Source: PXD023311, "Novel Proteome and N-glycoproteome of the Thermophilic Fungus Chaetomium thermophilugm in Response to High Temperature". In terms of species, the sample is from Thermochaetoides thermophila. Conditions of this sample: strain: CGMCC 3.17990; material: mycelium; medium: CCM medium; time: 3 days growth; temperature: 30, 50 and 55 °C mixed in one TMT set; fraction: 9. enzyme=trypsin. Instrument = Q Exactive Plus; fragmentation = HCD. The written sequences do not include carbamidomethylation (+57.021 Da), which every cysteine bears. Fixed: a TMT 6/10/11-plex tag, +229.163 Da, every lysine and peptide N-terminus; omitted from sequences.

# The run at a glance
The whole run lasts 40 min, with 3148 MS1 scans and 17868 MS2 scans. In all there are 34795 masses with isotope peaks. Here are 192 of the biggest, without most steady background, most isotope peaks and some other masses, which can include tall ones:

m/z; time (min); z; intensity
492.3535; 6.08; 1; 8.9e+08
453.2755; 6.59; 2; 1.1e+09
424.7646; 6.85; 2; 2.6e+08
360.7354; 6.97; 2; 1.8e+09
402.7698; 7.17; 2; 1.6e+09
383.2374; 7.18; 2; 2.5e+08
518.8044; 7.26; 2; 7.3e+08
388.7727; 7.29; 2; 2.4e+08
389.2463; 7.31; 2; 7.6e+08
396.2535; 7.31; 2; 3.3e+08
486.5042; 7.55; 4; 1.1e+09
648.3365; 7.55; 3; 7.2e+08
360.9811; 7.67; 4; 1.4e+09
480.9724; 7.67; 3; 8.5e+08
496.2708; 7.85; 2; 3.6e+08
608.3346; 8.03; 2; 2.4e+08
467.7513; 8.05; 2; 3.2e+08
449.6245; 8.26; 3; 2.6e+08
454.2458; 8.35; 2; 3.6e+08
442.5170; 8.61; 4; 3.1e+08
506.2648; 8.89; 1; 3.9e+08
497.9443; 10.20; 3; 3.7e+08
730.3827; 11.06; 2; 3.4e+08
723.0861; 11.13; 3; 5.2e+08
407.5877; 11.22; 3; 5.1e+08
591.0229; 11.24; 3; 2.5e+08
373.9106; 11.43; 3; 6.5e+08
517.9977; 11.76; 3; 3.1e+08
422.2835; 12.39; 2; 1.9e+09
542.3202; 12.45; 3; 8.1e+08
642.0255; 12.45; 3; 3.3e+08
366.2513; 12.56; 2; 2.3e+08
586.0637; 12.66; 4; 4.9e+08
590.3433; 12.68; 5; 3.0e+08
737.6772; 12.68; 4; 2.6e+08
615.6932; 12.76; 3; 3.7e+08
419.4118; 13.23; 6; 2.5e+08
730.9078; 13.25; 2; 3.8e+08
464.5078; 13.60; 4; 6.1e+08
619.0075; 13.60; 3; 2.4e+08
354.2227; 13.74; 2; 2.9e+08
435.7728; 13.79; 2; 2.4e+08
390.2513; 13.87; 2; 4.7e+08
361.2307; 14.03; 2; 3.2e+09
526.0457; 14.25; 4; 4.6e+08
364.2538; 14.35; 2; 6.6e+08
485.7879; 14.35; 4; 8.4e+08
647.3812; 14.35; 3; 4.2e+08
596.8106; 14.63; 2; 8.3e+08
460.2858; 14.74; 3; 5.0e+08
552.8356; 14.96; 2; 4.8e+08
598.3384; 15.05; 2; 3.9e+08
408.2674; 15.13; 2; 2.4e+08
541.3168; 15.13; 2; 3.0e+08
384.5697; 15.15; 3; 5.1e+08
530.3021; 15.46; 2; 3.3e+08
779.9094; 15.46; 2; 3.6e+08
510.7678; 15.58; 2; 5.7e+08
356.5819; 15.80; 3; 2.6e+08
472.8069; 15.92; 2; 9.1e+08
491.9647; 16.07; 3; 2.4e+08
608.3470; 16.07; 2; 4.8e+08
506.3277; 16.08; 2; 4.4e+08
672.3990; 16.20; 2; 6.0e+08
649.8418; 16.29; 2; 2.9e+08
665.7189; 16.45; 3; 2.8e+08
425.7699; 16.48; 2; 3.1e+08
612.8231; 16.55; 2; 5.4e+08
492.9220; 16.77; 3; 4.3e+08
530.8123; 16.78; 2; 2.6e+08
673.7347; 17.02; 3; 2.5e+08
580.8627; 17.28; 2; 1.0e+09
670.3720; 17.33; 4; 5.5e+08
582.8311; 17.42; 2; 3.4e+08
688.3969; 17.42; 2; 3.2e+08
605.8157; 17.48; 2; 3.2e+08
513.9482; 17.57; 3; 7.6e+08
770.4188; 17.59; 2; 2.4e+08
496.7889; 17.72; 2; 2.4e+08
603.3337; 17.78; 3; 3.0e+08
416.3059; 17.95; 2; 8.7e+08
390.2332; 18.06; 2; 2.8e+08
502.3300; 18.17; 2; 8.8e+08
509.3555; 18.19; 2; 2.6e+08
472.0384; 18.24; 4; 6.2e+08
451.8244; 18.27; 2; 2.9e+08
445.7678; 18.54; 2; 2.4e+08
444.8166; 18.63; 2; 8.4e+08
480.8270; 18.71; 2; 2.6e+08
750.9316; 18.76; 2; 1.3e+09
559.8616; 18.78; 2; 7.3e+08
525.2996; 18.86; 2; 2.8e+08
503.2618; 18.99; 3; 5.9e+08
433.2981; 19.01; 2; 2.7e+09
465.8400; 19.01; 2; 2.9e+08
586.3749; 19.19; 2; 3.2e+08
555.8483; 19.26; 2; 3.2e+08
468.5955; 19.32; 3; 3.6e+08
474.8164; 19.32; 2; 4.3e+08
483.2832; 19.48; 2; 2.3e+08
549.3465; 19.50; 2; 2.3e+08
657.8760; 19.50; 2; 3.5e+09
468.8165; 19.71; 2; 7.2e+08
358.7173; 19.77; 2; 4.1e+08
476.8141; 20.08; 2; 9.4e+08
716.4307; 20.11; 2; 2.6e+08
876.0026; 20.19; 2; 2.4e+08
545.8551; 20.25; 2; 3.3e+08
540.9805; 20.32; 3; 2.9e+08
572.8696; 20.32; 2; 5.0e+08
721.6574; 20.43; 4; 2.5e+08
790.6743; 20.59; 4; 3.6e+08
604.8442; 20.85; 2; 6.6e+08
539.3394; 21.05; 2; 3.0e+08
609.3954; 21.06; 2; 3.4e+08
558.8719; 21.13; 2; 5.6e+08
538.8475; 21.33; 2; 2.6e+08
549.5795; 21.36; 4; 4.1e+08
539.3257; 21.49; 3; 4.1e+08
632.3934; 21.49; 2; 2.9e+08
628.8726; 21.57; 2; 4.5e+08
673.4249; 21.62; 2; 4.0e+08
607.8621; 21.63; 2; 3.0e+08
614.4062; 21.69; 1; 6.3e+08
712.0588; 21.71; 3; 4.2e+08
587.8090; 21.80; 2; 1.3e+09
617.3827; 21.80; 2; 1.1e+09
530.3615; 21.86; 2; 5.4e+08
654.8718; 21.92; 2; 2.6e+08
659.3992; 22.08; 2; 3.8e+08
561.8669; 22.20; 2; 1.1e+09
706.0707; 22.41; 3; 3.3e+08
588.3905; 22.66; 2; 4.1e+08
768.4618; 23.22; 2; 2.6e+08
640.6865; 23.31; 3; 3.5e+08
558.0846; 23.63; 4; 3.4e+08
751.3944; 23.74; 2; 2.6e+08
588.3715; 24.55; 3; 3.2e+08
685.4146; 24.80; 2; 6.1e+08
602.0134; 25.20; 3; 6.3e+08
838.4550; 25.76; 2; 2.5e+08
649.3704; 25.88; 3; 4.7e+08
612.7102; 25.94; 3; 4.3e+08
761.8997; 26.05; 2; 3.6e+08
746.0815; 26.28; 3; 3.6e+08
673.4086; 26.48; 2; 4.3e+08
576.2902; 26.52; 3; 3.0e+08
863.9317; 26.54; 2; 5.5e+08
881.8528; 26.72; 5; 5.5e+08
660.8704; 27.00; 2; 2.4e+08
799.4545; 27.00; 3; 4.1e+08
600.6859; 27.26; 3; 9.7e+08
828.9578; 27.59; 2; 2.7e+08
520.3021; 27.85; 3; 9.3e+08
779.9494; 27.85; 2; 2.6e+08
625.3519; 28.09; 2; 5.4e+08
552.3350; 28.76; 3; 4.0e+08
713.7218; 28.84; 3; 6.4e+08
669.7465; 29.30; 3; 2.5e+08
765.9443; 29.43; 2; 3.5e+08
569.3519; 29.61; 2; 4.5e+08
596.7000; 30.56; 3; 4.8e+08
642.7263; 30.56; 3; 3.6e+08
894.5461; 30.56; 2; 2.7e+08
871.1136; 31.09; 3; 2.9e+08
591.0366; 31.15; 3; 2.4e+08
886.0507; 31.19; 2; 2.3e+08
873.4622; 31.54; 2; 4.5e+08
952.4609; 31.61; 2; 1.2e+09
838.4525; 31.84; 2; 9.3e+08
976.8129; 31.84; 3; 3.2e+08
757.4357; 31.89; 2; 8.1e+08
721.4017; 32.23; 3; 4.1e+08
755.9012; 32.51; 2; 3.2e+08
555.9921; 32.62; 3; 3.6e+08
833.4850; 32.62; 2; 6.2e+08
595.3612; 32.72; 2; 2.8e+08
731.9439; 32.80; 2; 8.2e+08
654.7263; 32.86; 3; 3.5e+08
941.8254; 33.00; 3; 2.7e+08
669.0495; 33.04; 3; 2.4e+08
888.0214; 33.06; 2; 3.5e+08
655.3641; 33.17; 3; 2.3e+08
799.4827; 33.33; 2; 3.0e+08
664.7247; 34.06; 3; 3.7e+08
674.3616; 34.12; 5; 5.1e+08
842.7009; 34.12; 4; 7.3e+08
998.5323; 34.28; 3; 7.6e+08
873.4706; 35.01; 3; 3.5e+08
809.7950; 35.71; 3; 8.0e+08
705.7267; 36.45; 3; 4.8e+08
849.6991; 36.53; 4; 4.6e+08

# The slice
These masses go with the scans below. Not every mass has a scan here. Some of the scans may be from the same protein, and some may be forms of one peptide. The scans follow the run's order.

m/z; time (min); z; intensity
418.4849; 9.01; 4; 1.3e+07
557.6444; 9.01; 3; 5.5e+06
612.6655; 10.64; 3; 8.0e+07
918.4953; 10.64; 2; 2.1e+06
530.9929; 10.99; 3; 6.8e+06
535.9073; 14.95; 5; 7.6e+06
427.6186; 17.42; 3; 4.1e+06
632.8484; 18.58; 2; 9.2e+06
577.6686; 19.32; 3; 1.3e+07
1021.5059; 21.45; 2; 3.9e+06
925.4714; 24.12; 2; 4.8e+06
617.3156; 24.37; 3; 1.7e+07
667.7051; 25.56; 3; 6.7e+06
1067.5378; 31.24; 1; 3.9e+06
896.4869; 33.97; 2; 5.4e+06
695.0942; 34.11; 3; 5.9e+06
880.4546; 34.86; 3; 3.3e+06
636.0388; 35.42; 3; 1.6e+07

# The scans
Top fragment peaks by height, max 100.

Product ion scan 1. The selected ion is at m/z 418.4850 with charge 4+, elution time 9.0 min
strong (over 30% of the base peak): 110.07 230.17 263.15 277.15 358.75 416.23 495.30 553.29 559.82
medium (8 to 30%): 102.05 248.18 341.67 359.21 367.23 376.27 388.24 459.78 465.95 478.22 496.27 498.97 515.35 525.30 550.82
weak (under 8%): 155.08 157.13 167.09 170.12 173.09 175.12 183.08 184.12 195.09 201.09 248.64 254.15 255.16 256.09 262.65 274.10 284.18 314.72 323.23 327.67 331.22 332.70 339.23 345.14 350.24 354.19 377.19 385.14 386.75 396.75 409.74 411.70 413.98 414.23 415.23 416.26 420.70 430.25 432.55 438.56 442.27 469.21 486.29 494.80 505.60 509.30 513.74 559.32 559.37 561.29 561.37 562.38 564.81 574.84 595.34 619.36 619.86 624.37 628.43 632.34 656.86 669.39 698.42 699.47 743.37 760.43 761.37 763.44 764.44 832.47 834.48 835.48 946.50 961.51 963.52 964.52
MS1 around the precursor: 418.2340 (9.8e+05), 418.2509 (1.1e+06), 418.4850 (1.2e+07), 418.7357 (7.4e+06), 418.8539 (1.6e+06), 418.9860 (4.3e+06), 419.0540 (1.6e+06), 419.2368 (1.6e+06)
Leading candidate: EGHEASDALRK
Assignment confidence: 0.99
Source protein: Acetyl-coenzyme A synthetase (CTHT_0004420, G0RZW2, Chaetomium thermophilum)
Identified fragments: 376.27 y1; 323.23 y3^2; 358.75 y4^2; 416.26 y5^2; 459.78 y6^2; 495.30 y7^2; 559.82 y8^2; 656.86 y10^2; 359.21 b1; 416.23 b2; 553.29 b3; 277.15 b3^2; 341.67 b4^2; 377.19 b5^2; 420.70 b6^2; 478.22 b7^2; 513.74 b8^2; 432.55 b10^3; 515.35 y2-NH3; 628.43 y3-NH3; 314.72 y3-NH3^2; 699.47 y4-NH3; 350.24 y4-NH3^2; 486.29 y7-H2O^2; 550.82 y8-H2O^2; 411.70 b6-H2O^2; 469.21 b7-H2O^2; 331.22 a1; 388.24 a2; 525.30 a3; 413.98 parent-H2O^4; 414.23 parent-NH3^4; 167.09 internal GH-CO; 173.09 internal EA-CO; 183.08 internal EA-H2O; 195.09 internal GH; 201.09 internal EA; 256.09 internal ASD-H2O; 274.10 internal ASD; 345.14 internal ASDA; 102.05 Imm-E; 110.07 Imm-H; 230.17 whole tag

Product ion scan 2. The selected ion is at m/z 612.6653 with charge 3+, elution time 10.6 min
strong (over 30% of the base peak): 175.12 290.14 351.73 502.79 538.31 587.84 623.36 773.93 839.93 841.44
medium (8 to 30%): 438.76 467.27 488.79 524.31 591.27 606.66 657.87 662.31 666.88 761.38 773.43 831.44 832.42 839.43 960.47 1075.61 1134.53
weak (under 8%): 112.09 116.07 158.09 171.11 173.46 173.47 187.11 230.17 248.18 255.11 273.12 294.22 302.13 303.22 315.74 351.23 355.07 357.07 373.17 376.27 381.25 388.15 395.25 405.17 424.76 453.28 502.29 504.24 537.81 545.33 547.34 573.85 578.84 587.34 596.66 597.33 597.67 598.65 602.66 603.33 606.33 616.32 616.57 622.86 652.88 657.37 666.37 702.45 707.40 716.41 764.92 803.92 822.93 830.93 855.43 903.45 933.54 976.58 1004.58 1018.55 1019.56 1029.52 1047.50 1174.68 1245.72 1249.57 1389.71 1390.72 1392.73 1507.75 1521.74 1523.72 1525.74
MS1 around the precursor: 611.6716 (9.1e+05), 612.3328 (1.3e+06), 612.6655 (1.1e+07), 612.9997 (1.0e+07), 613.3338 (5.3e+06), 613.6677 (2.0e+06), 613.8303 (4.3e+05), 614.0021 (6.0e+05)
Leading candidate: KDSSGAAVASVDDR
Assignment confidence: 0.99
Source protein: Nucleoporin NIC96 (NIC96, G0S024, Chaetomium thermophilum)
Identified fragments: 175.12 y1; 290.14 y2; 405.17 y3; 504.24 y4; 591.27 y5; 662.31 y6; 761.38 y7; 903.45 y9; 960.47 y10; 1047.50 y11; 1134.53 y12; 1249.57 y13; 294.22 b1^2; 702.45 b2; 351.73 b2^2; 395.25 b3^2; 438.76 b4^2; 933.54 b5; 467.27 b5^2; 1004.58 b6; 502.79 b6^2; 1075.61 b7; 538.31 b7^2; 1174.68 b8; 587.84 b8^2; 1245.72 b9; 623.36 b9^2; 666.88 b10^2; 716.41 b11^2; 773.93 b12^2; 831.44 b13^2; 158.09 y1-NH3; 273.12 y2-NH3; 388.15 y3-NH3; 578.84 b8-H2O^2; 657.87 b10-H2O^2; 707.40 b11-H2O^2; 764.92 b12-H2O^2; 822.93 b13-NH3^2; 976.58 a6; 606.66 parent-H2O^3; 171.11 internal AV; 187.11 internal SV; 302.13 internal SVD; 373.17 internal ASVD; 112.09 Imm-R-NH3; 230.17 whole tag

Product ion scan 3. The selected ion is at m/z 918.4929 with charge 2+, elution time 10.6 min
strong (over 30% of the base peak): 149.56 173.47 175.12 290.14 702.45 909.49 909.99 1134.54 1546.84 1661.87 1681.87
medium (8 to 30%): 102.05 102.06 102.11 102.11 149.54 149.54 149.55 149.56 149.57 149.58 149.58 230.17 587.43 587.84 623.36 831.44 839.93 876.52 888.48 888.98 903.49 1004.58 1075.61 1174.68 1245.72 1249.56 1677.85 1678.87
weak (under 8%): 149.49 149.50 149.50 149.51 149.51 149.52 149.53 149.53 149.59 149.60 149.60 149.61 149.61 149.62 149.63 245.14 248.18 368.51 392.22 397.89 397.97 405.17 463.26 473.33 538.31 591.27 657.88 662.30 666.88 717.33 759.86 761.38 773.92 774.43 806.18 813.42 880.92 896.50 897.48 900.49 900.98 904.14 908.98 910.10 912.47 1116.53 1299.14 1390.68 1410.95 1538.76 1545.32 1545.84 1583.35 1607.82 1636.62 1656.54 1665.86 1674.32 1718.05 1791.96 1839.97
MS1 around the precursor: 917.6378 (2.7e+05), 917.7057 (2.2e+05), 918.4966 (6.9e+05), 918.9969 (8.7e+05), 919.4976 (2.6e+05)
The same neutral mass as scan 2, in a different charge state and at about the same time. The peaks in common include scan 2's b13^2, y1, y2, y3, y5, y7, y12 and y13.
Leading candidate: KDSSGAAVASVDDR
Assignment confidence: 0.99
Source protein: Nucleoporin NIC96 (NIC96, G0S024, Chaetomium thermophilum)
Identified fragments: 175.12 y1; 290.14 y2; 405.17 y3; 591.27 y5; 761.38 y7; 1134.54 y12; 1249.56 y13; 587.43 b1; 702.45 b2; 876.52 b4; 1004.58 b6; 1075.61 b7; 538.31 b7^2; 1174.68 b8; 587.84 b8^2; 1245.72 b9; 623.36 b9^2; 666.88 b10^2; 1546.84 b12; 773.92 b12^2; 1661.87 b13; 831.44 b13^2; 1116.53 y12-H2O; 657.88 b10-H2O^2; 909.49 parent-H2O^2; 909.99 parent-NH3^2; 230.17 whole tag

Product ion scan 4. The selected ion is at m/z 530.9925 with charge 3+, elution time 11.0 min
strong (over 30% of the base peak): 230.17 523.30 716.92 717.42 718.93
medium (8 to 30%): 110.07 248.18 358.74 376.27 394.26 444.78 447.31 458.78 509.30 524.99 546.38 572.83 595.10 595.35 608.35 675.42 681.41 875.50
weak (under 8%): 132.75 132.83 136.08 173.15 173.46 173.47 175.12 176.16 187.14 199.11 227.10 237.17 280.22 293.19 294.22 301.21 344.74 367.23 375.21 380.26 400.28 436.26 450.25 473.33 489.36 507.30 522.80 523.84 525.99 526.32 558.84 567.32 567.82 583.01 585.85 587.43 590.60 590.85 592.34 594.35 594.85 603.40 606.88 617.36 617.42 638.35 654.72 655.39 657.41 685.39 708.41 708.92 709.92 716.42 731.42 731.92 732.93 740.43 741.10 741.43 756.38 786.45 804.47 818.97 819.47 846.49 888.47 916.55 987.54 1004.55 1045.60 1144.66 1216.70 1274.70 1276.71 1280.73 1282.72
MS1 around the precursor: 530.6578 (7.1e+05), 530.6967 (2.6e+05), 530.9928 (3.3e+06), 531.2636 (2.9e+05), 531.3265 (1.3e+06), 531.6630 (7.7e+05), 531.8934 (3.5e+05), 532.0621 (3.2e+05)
Leading candidate: KEAEEVAK
Assignment confidence: 0.99
Source protein: ER membrane protein SH3 (CTHT_0067020, G0SGN8, Chaetomium thermophilum)
Identified fragments: 376.27 y1; 447.31 y2; 546.38 y3; 675.42 y4; 804.47 y5; 875.50 y6; 1004.55 y7; 587.43 b1; 294.22 b1^2; 358.74 b2^2; 394.26 b3^2; 916.55 b4; 458.78 b4^2; 1045.60 b5; 523.30 b5^2; 1144.66 b6; 572.83 b6^2; 608.35 b7^2; 657.41 y4-H2O; 786.45 y5-H2O; 524.99 parent-H2O^3; 230.17 whole tag

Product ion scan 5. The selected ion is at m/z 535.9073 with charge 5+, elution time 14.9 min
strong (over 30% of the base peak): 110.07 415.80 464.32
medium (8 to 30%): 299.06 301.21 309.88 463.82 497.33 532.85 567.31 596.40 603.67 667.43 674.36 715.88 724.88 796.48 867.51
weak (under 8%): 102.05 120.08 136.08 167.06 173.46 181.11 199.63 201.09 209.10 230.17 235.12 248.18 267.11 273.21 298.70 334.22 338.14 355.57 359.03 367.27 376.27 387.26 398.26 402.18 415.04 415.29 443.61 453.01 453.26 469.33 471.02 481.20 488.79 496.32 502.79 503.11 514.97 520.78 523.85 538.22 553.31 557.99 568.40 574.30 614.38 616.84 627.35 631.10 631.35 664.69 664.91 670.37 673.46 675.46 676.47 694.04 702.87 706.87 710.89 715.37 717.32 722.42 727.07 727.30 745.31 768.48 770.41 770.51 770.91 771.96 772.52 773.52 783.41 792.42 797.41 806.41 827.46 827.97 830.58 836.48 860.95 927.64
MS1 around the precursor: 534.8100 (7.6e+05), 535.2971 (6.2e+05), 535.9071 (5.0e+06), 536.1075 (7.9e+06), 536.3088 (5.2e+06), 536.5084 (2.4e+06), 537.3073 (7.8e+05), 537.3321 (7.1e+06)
Leading candidate: APVVAEAHEVDTYHPPKK
Assignment confidence: 0.99
Source protein: Acetyl-coenzyme A synthetase (CTHT_0004420, G0RZW2, Chaetomium thermophilum)
Identified fragments: 376.27 y1; 367.27 y2^2; 830.58 y3; 415.80 y3^2; 927.64 y4; 464.32 y4^2; 309.88 y4^3; 532.85 y5^2; 355.57 y5^3; 614.38 y6^2; 664.91 y7^2; 443.61 y7^3; 722.42 y8^2; 771.96 y9^2; 514.97 y9^3; 836.48 y10^2; 557.99 y10^3; 603.67 y11^3; 627.35 y12^3; 670.37 y13^3; 694.04 y14^3; 727.07 y15^3; 301.21 b1; 398.26 b2; 497.33 b3; 596.40 b4; 667.43 b5; 796.48 b6; 867.51 b7; 502.79 b8^2; 567.31 b9^2; 616.84 b10^2; 674.36 b11^2; 724.88 b12^2; 806.41 b13^2; 827.46 y10-H2O^2; 827.97 y10-NH3^2; 715.88 b12-H2O^2; 797.41 b13-H2O^2; 273.21 a1; 469.33 a3; 568.40 a4; 768.48 a6; 181.11 internal AH-CO; 201.09 internal AE; 209.10 internal AH; 235.12 internal HP; 267.11 internal HE; 338.14 internal EAH; 402.18 internal TYH; 481.20 internal HEVD; 102.05 Imm-E; 110.07 Imm-H; 136.08 Imm-Y; 230.17 whole tag

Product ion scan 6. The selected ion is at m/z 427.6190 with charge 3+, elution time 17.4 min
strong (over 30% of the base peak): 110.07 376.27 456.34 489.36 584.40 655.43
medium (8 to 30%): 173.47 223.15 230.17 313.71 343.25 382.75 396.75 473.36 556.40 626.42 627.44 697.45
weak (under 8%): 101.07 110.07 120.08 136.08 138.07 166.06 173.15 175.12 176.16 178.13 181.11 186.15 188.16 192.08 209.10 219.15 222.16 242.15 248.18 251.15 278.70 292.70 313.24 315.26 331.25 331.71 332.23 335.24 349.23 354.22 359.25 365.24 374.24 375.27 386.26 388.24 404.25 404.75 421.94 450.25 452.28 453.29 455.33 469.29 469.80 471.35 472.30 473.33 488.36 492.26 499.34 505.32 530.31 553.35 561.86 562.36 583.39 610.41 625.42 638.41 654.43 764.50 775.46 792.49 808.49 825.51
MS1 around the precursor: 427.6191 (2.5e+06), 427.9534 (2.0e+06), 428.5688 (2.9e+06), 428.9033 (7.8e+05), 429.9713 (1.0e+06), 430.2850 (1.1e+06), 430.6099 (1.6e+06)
Leading candidate: LLQAHIK
Assignment confidence: 0.99
Source protein: Uncharacterized protein (CTHT_0051220, G0SDB8, Chaetomium thermophilum)
Identified fragments: 376.27 y1; 489.36 y2; 626.42 y3; 313.71 y3^2; 697.45 y4; 349.23 y4^2; 825.51 y5; 469.80 y6^2; 343.25 b1; 456.34 b2; 584.40 b3; 655.43 b4; 792.49 b5; 396.75 b5^2; 453.29 b6^2; 359.25 y1-NH3; 471.35 y2-H2O; 808.49 y5-NH3; 404.75 y5-NH3^2; 638.41 b4-NH3; 775.46 b5-NH3; 388.24 b5-NH3^2; 315.26 a1; 556.40 a3; 627.44 a4; 764.50 a5; 421.94 parent-NH3^3; 181.11 internal AH-CO; 209.10 internal AH; 223.15 internal HI-CO; 242.15 internal LQ; 251.15 internal HI; 450.25 internal LQAH; 101.07 Imm-Q; 110.07 Imm-H; 230.17 whole tag

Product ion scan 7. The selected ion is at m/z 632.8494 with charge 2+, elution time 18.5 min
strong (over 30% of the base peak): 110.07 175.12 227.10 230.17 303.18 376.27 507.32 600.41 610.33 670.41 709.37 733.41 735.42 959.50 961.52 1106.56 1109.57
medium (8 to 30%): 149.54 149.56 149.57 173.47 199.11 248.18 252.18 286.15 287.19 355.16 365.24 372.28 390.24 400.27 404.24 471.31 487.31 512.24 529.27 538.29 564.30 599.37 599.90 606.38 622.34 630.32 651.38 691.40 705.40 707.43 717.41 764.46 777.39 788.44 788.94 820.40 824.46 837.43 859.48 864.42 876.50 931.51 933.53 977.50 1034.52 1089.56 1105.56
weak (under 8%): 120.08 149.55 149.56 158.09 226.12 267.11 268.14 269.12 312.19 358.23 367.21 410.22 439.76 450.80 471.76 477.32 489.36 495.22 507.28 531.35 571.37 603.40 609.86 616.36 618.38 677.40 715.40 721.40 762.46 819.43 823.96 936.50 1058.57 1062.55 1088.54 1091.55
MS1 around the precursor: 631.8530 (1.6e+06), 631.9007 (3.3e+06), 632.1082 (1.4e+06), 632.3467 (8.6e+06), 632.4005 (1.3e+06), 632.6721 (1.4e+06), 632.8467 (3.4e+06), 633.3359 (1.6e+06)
Leading candidate: GLSFTPEQR via the M+1 peak
Assignment confidence: 0.99
Source protein: Malic enzyme-like protein (CTHT_0062150, G0SE23, Chaetomium thermophilum)
Identified fragments: 175.12 y1; 303.18 y2; 529.27 y4; 630.32 y5; 777.39 y6; 864.42 y7; 977.50 y8; 287.19 b1; 400.27 b2; 487.31 b3; 735.42 b5; 961.52 b7; 158.09 y1-NH3; 286.15 y2-NH3; 512.24 y4-NH3; 616.36 b4-H2O; 717.41 b5-H2O; 372.28 a2; 707.43 a5; 933.53 a7; 355.16 internal PEQ; 120.08 Imm-F; 230.17 whole tag

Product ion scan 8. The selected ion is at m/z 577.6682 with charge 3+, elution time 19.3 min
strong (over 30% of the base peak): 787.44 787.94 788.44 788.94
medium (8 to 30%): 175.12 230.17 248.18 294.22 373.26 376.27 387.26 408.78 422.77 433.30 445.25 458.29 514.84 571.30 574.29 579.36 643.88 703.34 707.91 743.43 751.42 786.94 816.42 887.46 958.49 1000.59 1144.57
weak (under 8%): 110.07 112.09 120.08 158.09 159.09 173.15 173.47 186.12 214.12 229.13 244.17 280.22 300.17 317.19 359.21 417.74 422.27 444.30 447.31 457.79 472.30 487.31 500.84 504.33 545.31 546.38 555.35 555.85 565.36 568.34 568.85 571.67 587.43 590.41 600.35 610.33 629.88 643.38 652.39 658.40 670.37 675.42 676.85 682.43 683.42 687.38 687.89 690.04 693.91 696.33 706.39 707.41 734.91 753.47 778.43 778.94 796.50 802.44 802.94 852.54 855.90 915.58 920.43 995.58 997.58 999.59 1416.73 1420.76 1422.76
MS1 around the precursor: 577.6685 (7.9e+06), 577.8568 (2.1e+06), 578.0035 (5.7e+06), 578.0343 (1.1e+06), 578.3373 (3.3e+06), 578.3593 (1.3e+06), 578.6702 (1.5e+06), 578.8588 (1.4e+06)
Leading candidate: KWAAIEEQAAR
Assignment confidence: 0.99
Source protein: Serine/threonine-protein phosphatase 2A 56 kDa regulatory subunit (CTHT_0061290, G0SF98, Chaetomium thermophilum)
Identified fragments: 175.12 y1; 317.19 y3; 445.25 y4; 574.29 y5; 703.34 y6; 816.42 y7; 887.46 y8; 958.49 y9; 1144.57 y10; 587.43 b1; 294.22 b1^2; 387.26 b2^2; 422.77 b3^2; 915.58 b4; 458.29 b4^2; 514.84 b5^2; 579.36 b6^2; 643.88 b7^2; 707.91 b8^2; 743.43 b9^2; 778.94 b10^2; 158.09 y1-NH3; 229.13 y2-NH3; 300.17 y3-NH3; 734.91 b9-NH3^2; 571.67 parent-H2O^3; 112.09 Imm-R-NH3; 159.09 Imm-W; 230.17 whole tag

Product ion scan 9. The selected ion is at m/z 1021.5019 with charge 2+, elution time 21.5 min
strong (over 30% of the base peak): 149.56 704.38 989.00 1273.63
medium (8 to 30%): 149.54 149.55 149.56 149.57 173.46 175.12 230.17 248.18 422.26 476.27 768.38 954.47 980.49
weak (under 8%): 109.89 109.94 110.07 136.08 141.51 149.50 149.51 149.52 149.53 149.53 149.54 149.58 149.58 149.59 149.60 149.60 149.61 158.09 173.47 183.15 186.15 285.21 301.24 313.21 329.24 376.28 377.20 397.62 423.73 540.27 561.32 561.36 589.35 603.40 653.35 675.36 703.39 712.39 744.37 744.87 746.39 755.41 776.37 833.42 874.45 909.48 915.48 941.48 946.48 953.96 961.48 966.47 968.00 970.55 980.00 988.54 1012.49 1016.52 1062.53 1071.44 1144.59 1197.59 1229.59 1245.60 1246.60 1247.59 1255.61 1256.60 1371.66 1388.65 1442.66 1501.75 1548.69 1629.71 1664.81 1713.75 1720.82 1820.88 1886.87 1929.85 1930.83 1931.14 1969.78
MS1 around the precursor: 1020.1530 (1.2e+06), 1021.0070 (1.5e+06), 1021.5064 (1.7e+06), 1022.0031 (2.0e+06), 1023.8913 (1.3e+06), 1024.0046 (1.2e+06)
Leading candidate: M(ox)YLDPNTQSANALAMR via the M+1 peak
Assignment confidence: 0.99
Source protein: Nucleoporin NIC96 (NIC96, G0S024, Chaetomium thermophilum)
Identified fragments: 175.12 y1; 561.32 y5; 675.36 y6; 746.39 y7; 833.42 y8; 961.48 y9; 1062.53 y10; 1273.63 y12; 1388.65 y13; 1501.75 y14; 377.20 b1; 540.27 b2; 653.35 b3; 768.38 b4; 1664.81 b13; 158.09 y1-NH3; 1255.61 y12-H2O; 1256.60 y12-NH3; 476.27 b2-CH4SO; 589.35 b3-CH4SO; 704.38 b4-CH4SO; 915.48 b6-CH4SO; 1016.52 b7-CH4SO; 1144.59 b8-CH4SO; 989.00 parent-CH4SO^2; 1012.49 parent-NH3^2; 136.08 Imm-Y; 230.17 whole tag

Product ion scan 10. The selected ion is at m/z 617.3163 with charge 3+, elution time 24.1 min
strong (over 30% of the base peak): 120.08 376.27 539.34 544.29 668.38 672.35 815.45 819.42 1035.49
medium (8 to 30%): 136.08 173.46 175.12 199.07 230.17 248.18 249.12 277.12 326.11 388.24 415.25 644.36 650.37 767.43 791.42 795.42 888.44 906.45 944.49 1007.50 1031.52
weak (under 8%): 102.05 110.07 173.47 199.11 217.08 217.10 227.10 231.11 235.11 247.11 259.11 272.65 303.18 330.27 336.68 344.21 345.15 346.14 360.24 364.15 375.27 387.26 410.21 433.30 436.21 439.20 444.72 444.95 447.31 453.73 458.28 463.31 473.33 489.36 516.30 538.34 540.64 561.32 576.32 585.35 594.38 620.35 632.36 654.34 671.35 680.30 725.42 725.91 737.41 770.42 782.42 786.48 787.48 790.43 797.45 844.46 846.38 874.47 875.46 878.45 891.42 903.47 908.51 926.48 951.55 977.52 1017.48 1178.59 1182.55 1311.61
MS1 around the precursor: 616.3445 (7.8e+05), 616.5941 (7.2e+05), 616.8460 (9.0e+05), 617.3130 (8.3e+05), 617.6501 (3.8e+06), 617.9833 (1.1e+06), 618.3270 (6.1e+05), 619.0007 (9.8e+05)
Leading candidate: NAEQFSEFEYK
Assignment confidence: 0.99
Source protein: GTP-binding protein (CTHT_0069150, G0SH91, Chaetomium thermophilum)
Identified fragments: 376.27 y1; 539.34 y2; 668.38 y3; 815.45 y4; 944.49 y5; 1031.52 y6; 1178.59 y7; 344.21 b1; 415.25 b2; 544.29 b3; 672.35 b4; 819.42 b5; 906.45 b6; 1035.49 b7; 1182.55 b8; 1311.61 b9; 650.37 y3-H2O; 926.48 y5-H2O; 654.34 b4-H2O; 888.44 b6-H2O; 1017.48 b7-H2O; 387.26 a2; 516.30 a3; 644.36 a4; 791.42 a5; 878.45 a6; 1007.50 a7; 199.07 internal SE-H2O; 217.08 internal SE; 217.10 internal FS-H2O; 235.11 internal FS; 249.12 internal EF-CO; 259.11 internal EF-H2O; 277.12 internal EF; 346.14 internal FSE-H2O; 364.15 internal FSE; 102.05 Imm-E; 120.08 Imm-F; 136.08 Imm-Y; 230.17 whole tag

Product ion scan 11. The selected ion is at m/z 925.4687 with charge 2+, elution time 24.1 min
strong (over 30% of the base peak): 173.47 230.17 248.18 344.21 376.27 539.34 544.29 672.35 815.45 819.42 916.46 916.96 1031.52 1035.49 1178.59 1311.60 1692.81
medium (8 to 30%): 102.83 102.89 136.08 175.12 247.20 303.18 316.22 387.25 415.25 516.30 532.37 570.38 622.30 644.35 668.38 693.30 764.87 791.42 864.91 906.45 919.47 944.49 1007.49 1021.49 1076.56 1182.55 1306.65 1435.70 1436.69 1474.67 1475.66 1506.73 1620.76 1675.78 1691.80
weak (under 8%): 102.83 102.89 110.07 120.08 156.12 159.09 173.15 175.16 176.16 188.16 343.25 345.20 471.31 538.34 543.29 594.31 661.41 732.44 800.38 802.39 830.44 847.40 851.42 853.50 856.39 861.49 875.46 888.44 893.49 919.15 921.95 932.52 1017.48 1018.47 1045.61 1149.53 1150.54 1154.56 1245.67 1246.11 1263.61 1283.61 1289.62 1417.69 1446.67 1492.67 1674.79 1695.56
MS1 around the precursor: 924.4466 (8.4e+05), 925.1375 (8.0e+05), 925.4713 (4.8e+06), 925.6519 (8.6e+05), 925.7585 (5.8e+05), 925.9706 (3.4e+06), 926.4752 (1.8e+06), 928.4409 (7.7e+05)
The same neutral mass as scan 10, in a different charge state and at about the same time. Recurring here: that scan's b9, y1, y2, y3, y4, y5, y6 and y7.
Leading candidate: NAEQFSEFEYK
Assignment confidence: 0.99
Source protein: GTP-binding protein (CTHT_0069150, G0SH91, Chaetomium thermophilum)
Identified fragments: 376.27 y1; 539.34 y2; 668.38 y3; 815.45 y4; 944.49 y5; 1031.52 y6; 1178.59 y7; 1306.65 y8; 1435.70 y9; 1506.73 y10; 344.21 b1; 415.25 b2; 544.29 b3; 672.35 b4; 819.42 b5; 906.45 b6; 1035.49 b7; 1182.55 b8; 1311.60 b9; 1474.67 b10; 1289.62 y8-NH3; 1417.69 y9-H2O; 802.39 b5-NH3; 888.44 b6-H2O; 1017.48 b7-H2O; 1018.47 b7-NH3; 316.22 a1; 387.25 a2; 516.30 a3; 644.35 a4; 791.42 a5; 1007.49 a7; 1154.56 a8; 1283.61 a9; 1446.67 a10; 916.46 parent-H2O^2; 916.96 parent-NH3^2; 120.08 Imm-F; 136.08 Imm-Y; 230.17 whole tag

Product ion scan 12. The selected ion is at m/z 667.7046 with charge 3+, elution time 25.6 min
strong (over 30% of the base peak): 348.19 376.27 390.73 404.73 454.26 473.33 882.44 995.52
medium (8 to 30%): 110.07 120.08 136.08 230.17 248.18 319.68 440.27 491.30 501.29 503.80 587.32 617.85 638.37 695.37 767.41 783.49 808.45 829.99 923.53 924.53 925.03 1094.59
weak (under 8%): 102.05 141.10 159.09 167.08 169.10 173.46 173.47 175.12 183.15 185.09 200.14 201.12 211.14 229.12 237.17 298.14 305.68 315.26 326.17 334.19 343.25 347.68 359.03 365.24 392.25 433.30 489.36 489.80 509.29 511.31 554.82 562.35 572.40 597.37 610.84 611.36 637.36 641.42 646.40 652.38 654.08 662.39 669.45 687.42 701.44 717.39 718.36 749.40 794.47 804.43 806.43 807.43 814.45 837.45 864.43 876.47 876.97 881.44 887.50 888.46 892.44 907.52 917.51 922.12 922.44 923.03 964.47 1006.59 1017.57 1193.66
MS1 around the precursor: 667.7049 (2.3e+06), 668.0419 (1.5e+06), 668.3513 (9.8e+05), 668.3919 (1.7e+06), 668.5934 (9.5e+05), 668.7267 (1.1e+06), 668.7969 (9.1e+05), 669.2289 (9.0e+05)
Leading candidate: AAEHGIVVLDEFDK
Assignment confidence: 0.99
Source protein: Uncharacterized protein (CTHT_0006220, G0RYC7, Chaetomium thermophilum)
Identified fragments: 376.27 y1; 491.30 y2; 638.37 y3; 767.41 y4; 882.44 y5; 995.52 y6; 1094.59 y7; 1193.66 y8; 501.29 b3; 319.68 b4^2; 695.37 b5; 348.19 b5^2; 808.45 b6; 404.73 b6^2; 907.52 b7; 454.26 b7^2; 1006.59 b8; 503.80 b8^2; 617.85 b10^2; 749.40 y4-H2O; 864.43 y5-H2O; 806.43 y12-H2O^2; 201.12 internal LD-CO; 229.12 internal LD; 102.05 Imm-E; 110.07 Imm-H; 120.08 Imm-F; 230.17 whole tag

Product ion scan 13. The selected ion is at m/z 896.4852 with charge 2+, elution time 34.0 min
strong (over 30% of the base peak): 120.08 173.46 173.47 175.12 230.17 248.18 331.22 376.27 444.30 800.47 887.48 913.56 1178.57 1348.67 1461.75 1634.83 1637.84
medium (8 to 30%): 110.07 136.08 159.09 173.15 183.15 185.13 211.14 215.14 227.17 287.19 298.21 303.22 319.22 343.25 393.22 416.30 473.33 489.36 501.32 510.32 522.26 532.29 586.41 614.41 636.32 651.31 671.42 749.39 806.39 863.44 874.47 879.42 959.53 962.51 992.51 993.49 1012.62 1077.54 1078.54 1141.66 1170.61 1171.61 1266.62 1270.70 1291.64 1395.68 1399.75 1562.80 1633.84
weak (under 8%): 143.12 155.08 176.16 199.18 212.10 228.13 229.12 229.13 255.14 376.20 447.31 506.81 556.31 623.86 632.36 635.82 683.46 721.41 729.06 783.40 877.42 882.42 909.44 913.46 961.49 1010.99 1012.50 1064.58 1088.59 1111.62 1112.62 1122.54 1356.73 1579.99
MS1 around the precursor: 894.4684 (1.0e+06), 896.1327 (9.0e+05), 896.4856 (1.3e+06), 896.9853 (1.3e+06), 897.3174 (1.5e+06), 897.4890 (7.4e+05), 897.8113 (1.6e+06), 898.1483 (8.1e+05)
Leading candidate: TLGLGELVEEEFAR
Assignment confidence: 0.99
Source protein: Uncharacterized protein (CTHT_0008470, G0S023, Chaetomium thermophilum)
Identified fragments: 175.12 y1; 393.22 y3; 522.26 y4; 651.31 y5; 879.42 y7; 992.51 y8; 1178.57 y10; 1291.64 y11; 1348.67 y12; 1461.75 y13; 331.22 b1; 444.30 b2; 501.32 b3; 614.41 b4; 671.42 b5; 800.47 b6; 913.56 b7; 1012.62 b8; 1141.66 b9; 1270.70 b10; 1399.75 b11; 229.13 y2-NH3; 376.20 y3-NH3; 303.22 a1; 416.30 a2; 473.33 a3; 586.41 a4; 887.48 parent-H2O^2; 228.13 internal GLG; 120.08 Imm-F; 230.17 whole tag

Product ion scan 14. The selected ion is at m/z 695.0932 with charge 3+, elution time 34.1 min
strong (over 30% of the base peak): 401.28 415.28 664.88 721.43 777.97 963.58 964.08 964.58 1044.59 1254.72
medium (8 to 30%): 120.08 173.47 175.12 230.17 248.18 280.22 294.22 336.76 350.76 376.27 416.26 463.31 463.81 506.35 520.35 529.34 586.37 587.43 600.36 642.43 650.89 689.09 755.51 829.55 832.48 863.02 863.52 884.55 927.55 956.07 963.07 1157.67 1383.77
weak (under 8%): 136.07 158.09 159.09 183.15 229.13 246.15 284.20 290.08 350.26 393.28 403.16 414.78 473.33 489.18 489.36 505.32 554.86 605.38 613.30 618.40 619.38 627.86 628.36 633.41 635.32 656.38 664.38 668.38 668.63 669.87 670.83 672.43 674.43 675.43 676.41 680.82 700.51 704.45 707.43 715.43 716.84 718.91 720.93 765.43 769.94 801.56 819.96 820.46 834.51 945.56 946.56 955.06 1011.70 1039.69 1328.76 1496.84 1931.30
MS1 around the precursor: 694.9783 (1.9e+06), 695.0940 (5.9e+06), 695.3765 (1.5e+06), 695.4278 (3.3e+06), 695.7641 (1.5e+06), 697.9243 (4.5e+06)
Leading candidate: KIEPLCELLLGIAR
Assignment confidence: 0.99
Source protein: Uncharacterized protein (CTHT_0008770, G0S052, Chaetomium thermophilum)
Identified fragments: 175.12 y1; 246.15 y2; 416.26 y4; 529.34 y5; 642.43 y6; 755.51 y7; 884.55 y8; 1044.59 y9; 1157.67 y10; 1254.72 y11; 627.86 y11^2; 1383.77 y12; 1496.84 y13; 587.43 b1; 294.22 b1^2; 700.51 b2; 350.76 b2^2; 829.55 b3; 415.28 b3^2; 463.81 b4^2; 1039.69 b5; 520.35 b5^2; 600.36 b6^2; 1328.76 b7; 664.88 b7^2; 721.43 b8^2; 777.97 b9^2; 834.51 b10^2; 863.02 b11^2; 158.09 y1-NH3; 229.13 y2-NH3; 946.56 b13-NH3^2; 801.56 a3; 1011.70 a5; 689.09 parent-H2O^3; 284.20 internal LLG; 290.08 internal CE; 403.16 internal LCE; 613.30 internal PLCEL; 230.17 whole tag; 628.36 y11^2 iso1; 863.52 b11^2 iso1

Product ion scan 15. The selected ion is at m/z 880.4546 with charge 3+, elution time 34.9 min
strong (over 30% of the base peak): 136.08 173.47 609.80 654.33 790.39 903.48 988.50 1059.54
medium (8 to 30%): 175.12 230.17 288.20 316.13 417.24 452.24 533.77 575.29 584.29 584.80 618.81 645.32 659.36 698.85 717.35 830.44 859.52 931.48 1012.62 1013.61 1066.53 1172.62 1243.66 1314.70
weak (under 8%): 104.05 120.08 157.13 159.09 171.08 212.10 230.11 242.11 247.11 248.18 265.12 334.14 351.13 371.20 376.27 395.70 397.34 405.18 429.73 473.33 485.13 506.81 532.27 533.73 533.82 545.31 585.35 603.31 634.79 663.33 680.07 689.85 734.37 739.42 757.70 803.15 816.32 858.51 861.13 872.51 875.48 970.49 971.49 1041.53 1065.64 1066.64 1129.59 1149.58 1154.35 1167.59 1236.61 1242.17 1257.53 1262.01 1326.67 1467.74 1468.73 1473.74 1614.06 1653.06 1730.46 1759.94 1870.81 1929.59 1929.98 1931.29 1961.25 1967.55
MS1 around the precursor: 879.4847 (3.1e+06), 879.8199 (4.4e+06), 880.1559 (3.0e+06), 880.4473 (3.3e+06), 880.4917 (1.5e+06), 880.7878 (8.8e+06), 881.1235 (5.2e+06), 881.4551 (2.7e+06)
Leading candidate: VTDNMIYTSAAALAGTLNADEIR
Assignment confidence: 0.99
Source protein: Malic enzyme-like protein (CTHT_0062150, G0SE23, Chaetomium thermophilum)
Identified fragments: 175.12 y1; 288.20 y2; 417.24 y3; 532.27 y4; 603.31 y5; 717.35 y6; 830.44 y7; 931.48 y8; 988.50 y9; 1059.54 y10; 1172.62 y11; 1243.66 y12; 1314.70 y13; 545.31 b3; 659.36 b4; 790.39 b5; 903.48 b6; 1066.53 b7; 1167.59 b8; 1467.74 b12; 970.49 y9-H2O; 1041.53 y10-H2O; 1149.58 b8-H2O; 1236.61 b9-H2O; 875.48 a6; 212.10 internal SAA-H2O; 230.11 internal SAA; 247.11 internal YT-H2O; 265.12 internal YT; 104.05 Imm-M; 136.08 Imm-Y; 230.17 whole tag; 971.49 y9-H2O iso1

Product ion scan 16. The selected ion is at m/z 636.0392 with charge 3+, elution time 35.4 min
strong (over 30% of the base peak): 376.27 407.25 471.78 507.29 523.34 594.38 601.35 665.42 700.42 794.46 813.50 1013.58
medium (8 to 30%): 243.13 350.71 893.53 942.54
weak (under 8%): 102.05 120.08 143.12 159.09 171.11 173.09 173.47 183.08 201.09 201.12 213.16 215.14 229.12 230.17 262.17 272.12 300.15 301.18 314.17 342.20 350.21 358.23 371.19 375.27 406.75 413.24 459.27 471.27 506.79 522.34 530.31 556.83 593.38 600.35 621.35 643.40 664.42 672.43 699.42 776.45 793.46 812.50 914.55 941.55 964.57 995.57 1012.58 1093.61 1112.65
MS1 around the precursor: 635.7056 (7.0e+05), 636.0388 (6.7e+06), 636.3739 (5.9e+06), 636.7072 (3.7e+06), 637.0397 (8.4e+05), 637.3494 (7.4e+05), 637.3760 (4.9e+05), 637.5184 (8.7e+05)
Leading candidate: QTAAVLEAVEAAFK
Assignment confidence: 0.99
Source protein: Uncharacterized protein (CTHT_0008770, G0S052, Chaetomium thermophilum)
Identified fragments: 376.27 y1; 523.34 y2; 262.17 y2^2; 594.38 y3; 665.42 y4; 794.46 y5; 893.53 y6; 964.57 y7; 1093.61 y8; 358.23 b1; 459.27 b2; 530.31 b3; 601.35 b4; 700.42 b5; 813.50 b6; 942.54 b7; 1013.58 b8; 1112.65 b9; 776.45 y5-H2O; 995.57 b8-H2O; 672.43 a5; 914.55 a7; 143.12 internal AV-CO; 171.11 internal AV; 173.09 internal TA; 183.08 internal EA-H2O; 201.09 internal EA; 201.12 internal VE-CO; 213.16 internal VL; 215.14 internal LE-CO; 229.12 internal VE; 243.13 internal LE; 272.12 internal EAA; 300.15 internal EAV; 314.17 internal LEA; 342.20 internal VLE; 371.19 internal AVEA; 413.24 internal AVLE; 102.05 Imm-E; 120.08 Imm-F; 230.17 whole tag

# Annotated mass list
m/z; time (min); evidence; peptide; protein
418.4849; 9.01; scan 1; EGHEASDALRK; Acetyl-coenzyme A synthetase (G0RZW2)
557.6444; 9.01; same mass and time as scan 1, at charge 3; EGHEASDALRK; Acetyl-coenzyme A synthetase (G0RZW2)
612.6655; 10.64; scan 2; KDSSGAAVASVDDR; NIC96
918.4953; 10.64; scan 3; KDSSGAAVASVDDR; NIC96
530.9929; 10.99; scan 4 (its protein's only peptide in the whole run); KEAEEVAK; ER membrane protein SH3 (G0SGN8) (rests on one peptide)
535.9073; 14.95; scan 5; APVVAEAHEVDTYHPPKK; Acetyl-coenzyme A synthetase (G0RZW2)
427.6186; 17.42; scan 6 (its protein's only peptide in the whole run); LLQAHIK; Uncharacterized protein (G0SDB8) (rests on one peptide)
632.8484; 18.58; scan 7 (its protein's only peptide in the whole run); GLSFTPEQR via the M+1 peak; Malic enzyme-like protein (G0SE23) (rests on one peptide)
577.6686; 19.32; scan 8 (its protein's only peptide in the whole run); KWAAIEEQAAR; Serine/threonine-protein phosphatase 2A 56 kDa regulatory subunit (G0SF98) (rests on one peptide)
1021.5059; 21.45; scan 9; M(ox)YLDPNTQSANALAMR via the M+1 peak; NIC96
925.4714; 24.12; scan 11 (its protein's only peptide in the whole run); NAEQFSEFEYK; GTP-binding protein (G0SH91) (rests on one peptide)
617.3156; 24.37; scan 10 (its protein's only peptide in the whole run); NAEQFSEFEYK; GTP-binding protein (G0SH91) (rests on one peptide)
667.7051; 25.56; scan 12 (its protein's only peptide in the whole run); AAEHGIVVLDEFDK; Uncharacterized protein (G0RYC7) (rests on one peptide)
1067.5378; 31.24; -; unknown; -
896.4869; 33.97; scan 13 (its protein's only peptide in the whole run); TLGLGELVEEEFAR; Uncharacterized protein (G0S023) (rests on one peptide)
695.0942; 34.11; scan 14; KIEPLCELLLGIAR; Uncharacterized protein (G0S052)
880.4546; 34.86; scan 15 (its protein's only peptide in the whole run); VTDNMIYTSAAALAGTLNADEIR; Malic enzyme-like protein (G0SE23) (rests on one peptide)
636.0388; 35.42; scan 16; QTAAVLEAVEAAFK; Uncharacterized protein (G0S052)

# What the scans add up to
- Scans 1 and 5: 2 peptides of Acetyl-coenzyme A synthetase (CTHT_0004420, G0RZW2, Chaetomium thermophilum). These scans cover residues 374-391 and 950-960 of its 1034 residues.
- Scans 2, 3 and 9: 2 peptides of Nucleoporin NIC96 (NIC96, G0S024, Chaetomium thermophilum). These scans cover residues 380-393 and 469-484 of its 1112 residues.
- Scans 7 and 15: 2 peptides of Malic enzyme-like protein (CTHT_0062150, G0SE23, Chaetomium thermophilum). These scans cover residues 303-311 and 761-783 of its 846 residues.
- Scans 14 and 16: 2 peptides of Uncharacterized protein (CTHT_0008770, G0S052, Chaetomium thermophilum). These scans cover residues 21-34 and 235-248 of its 1235 residues.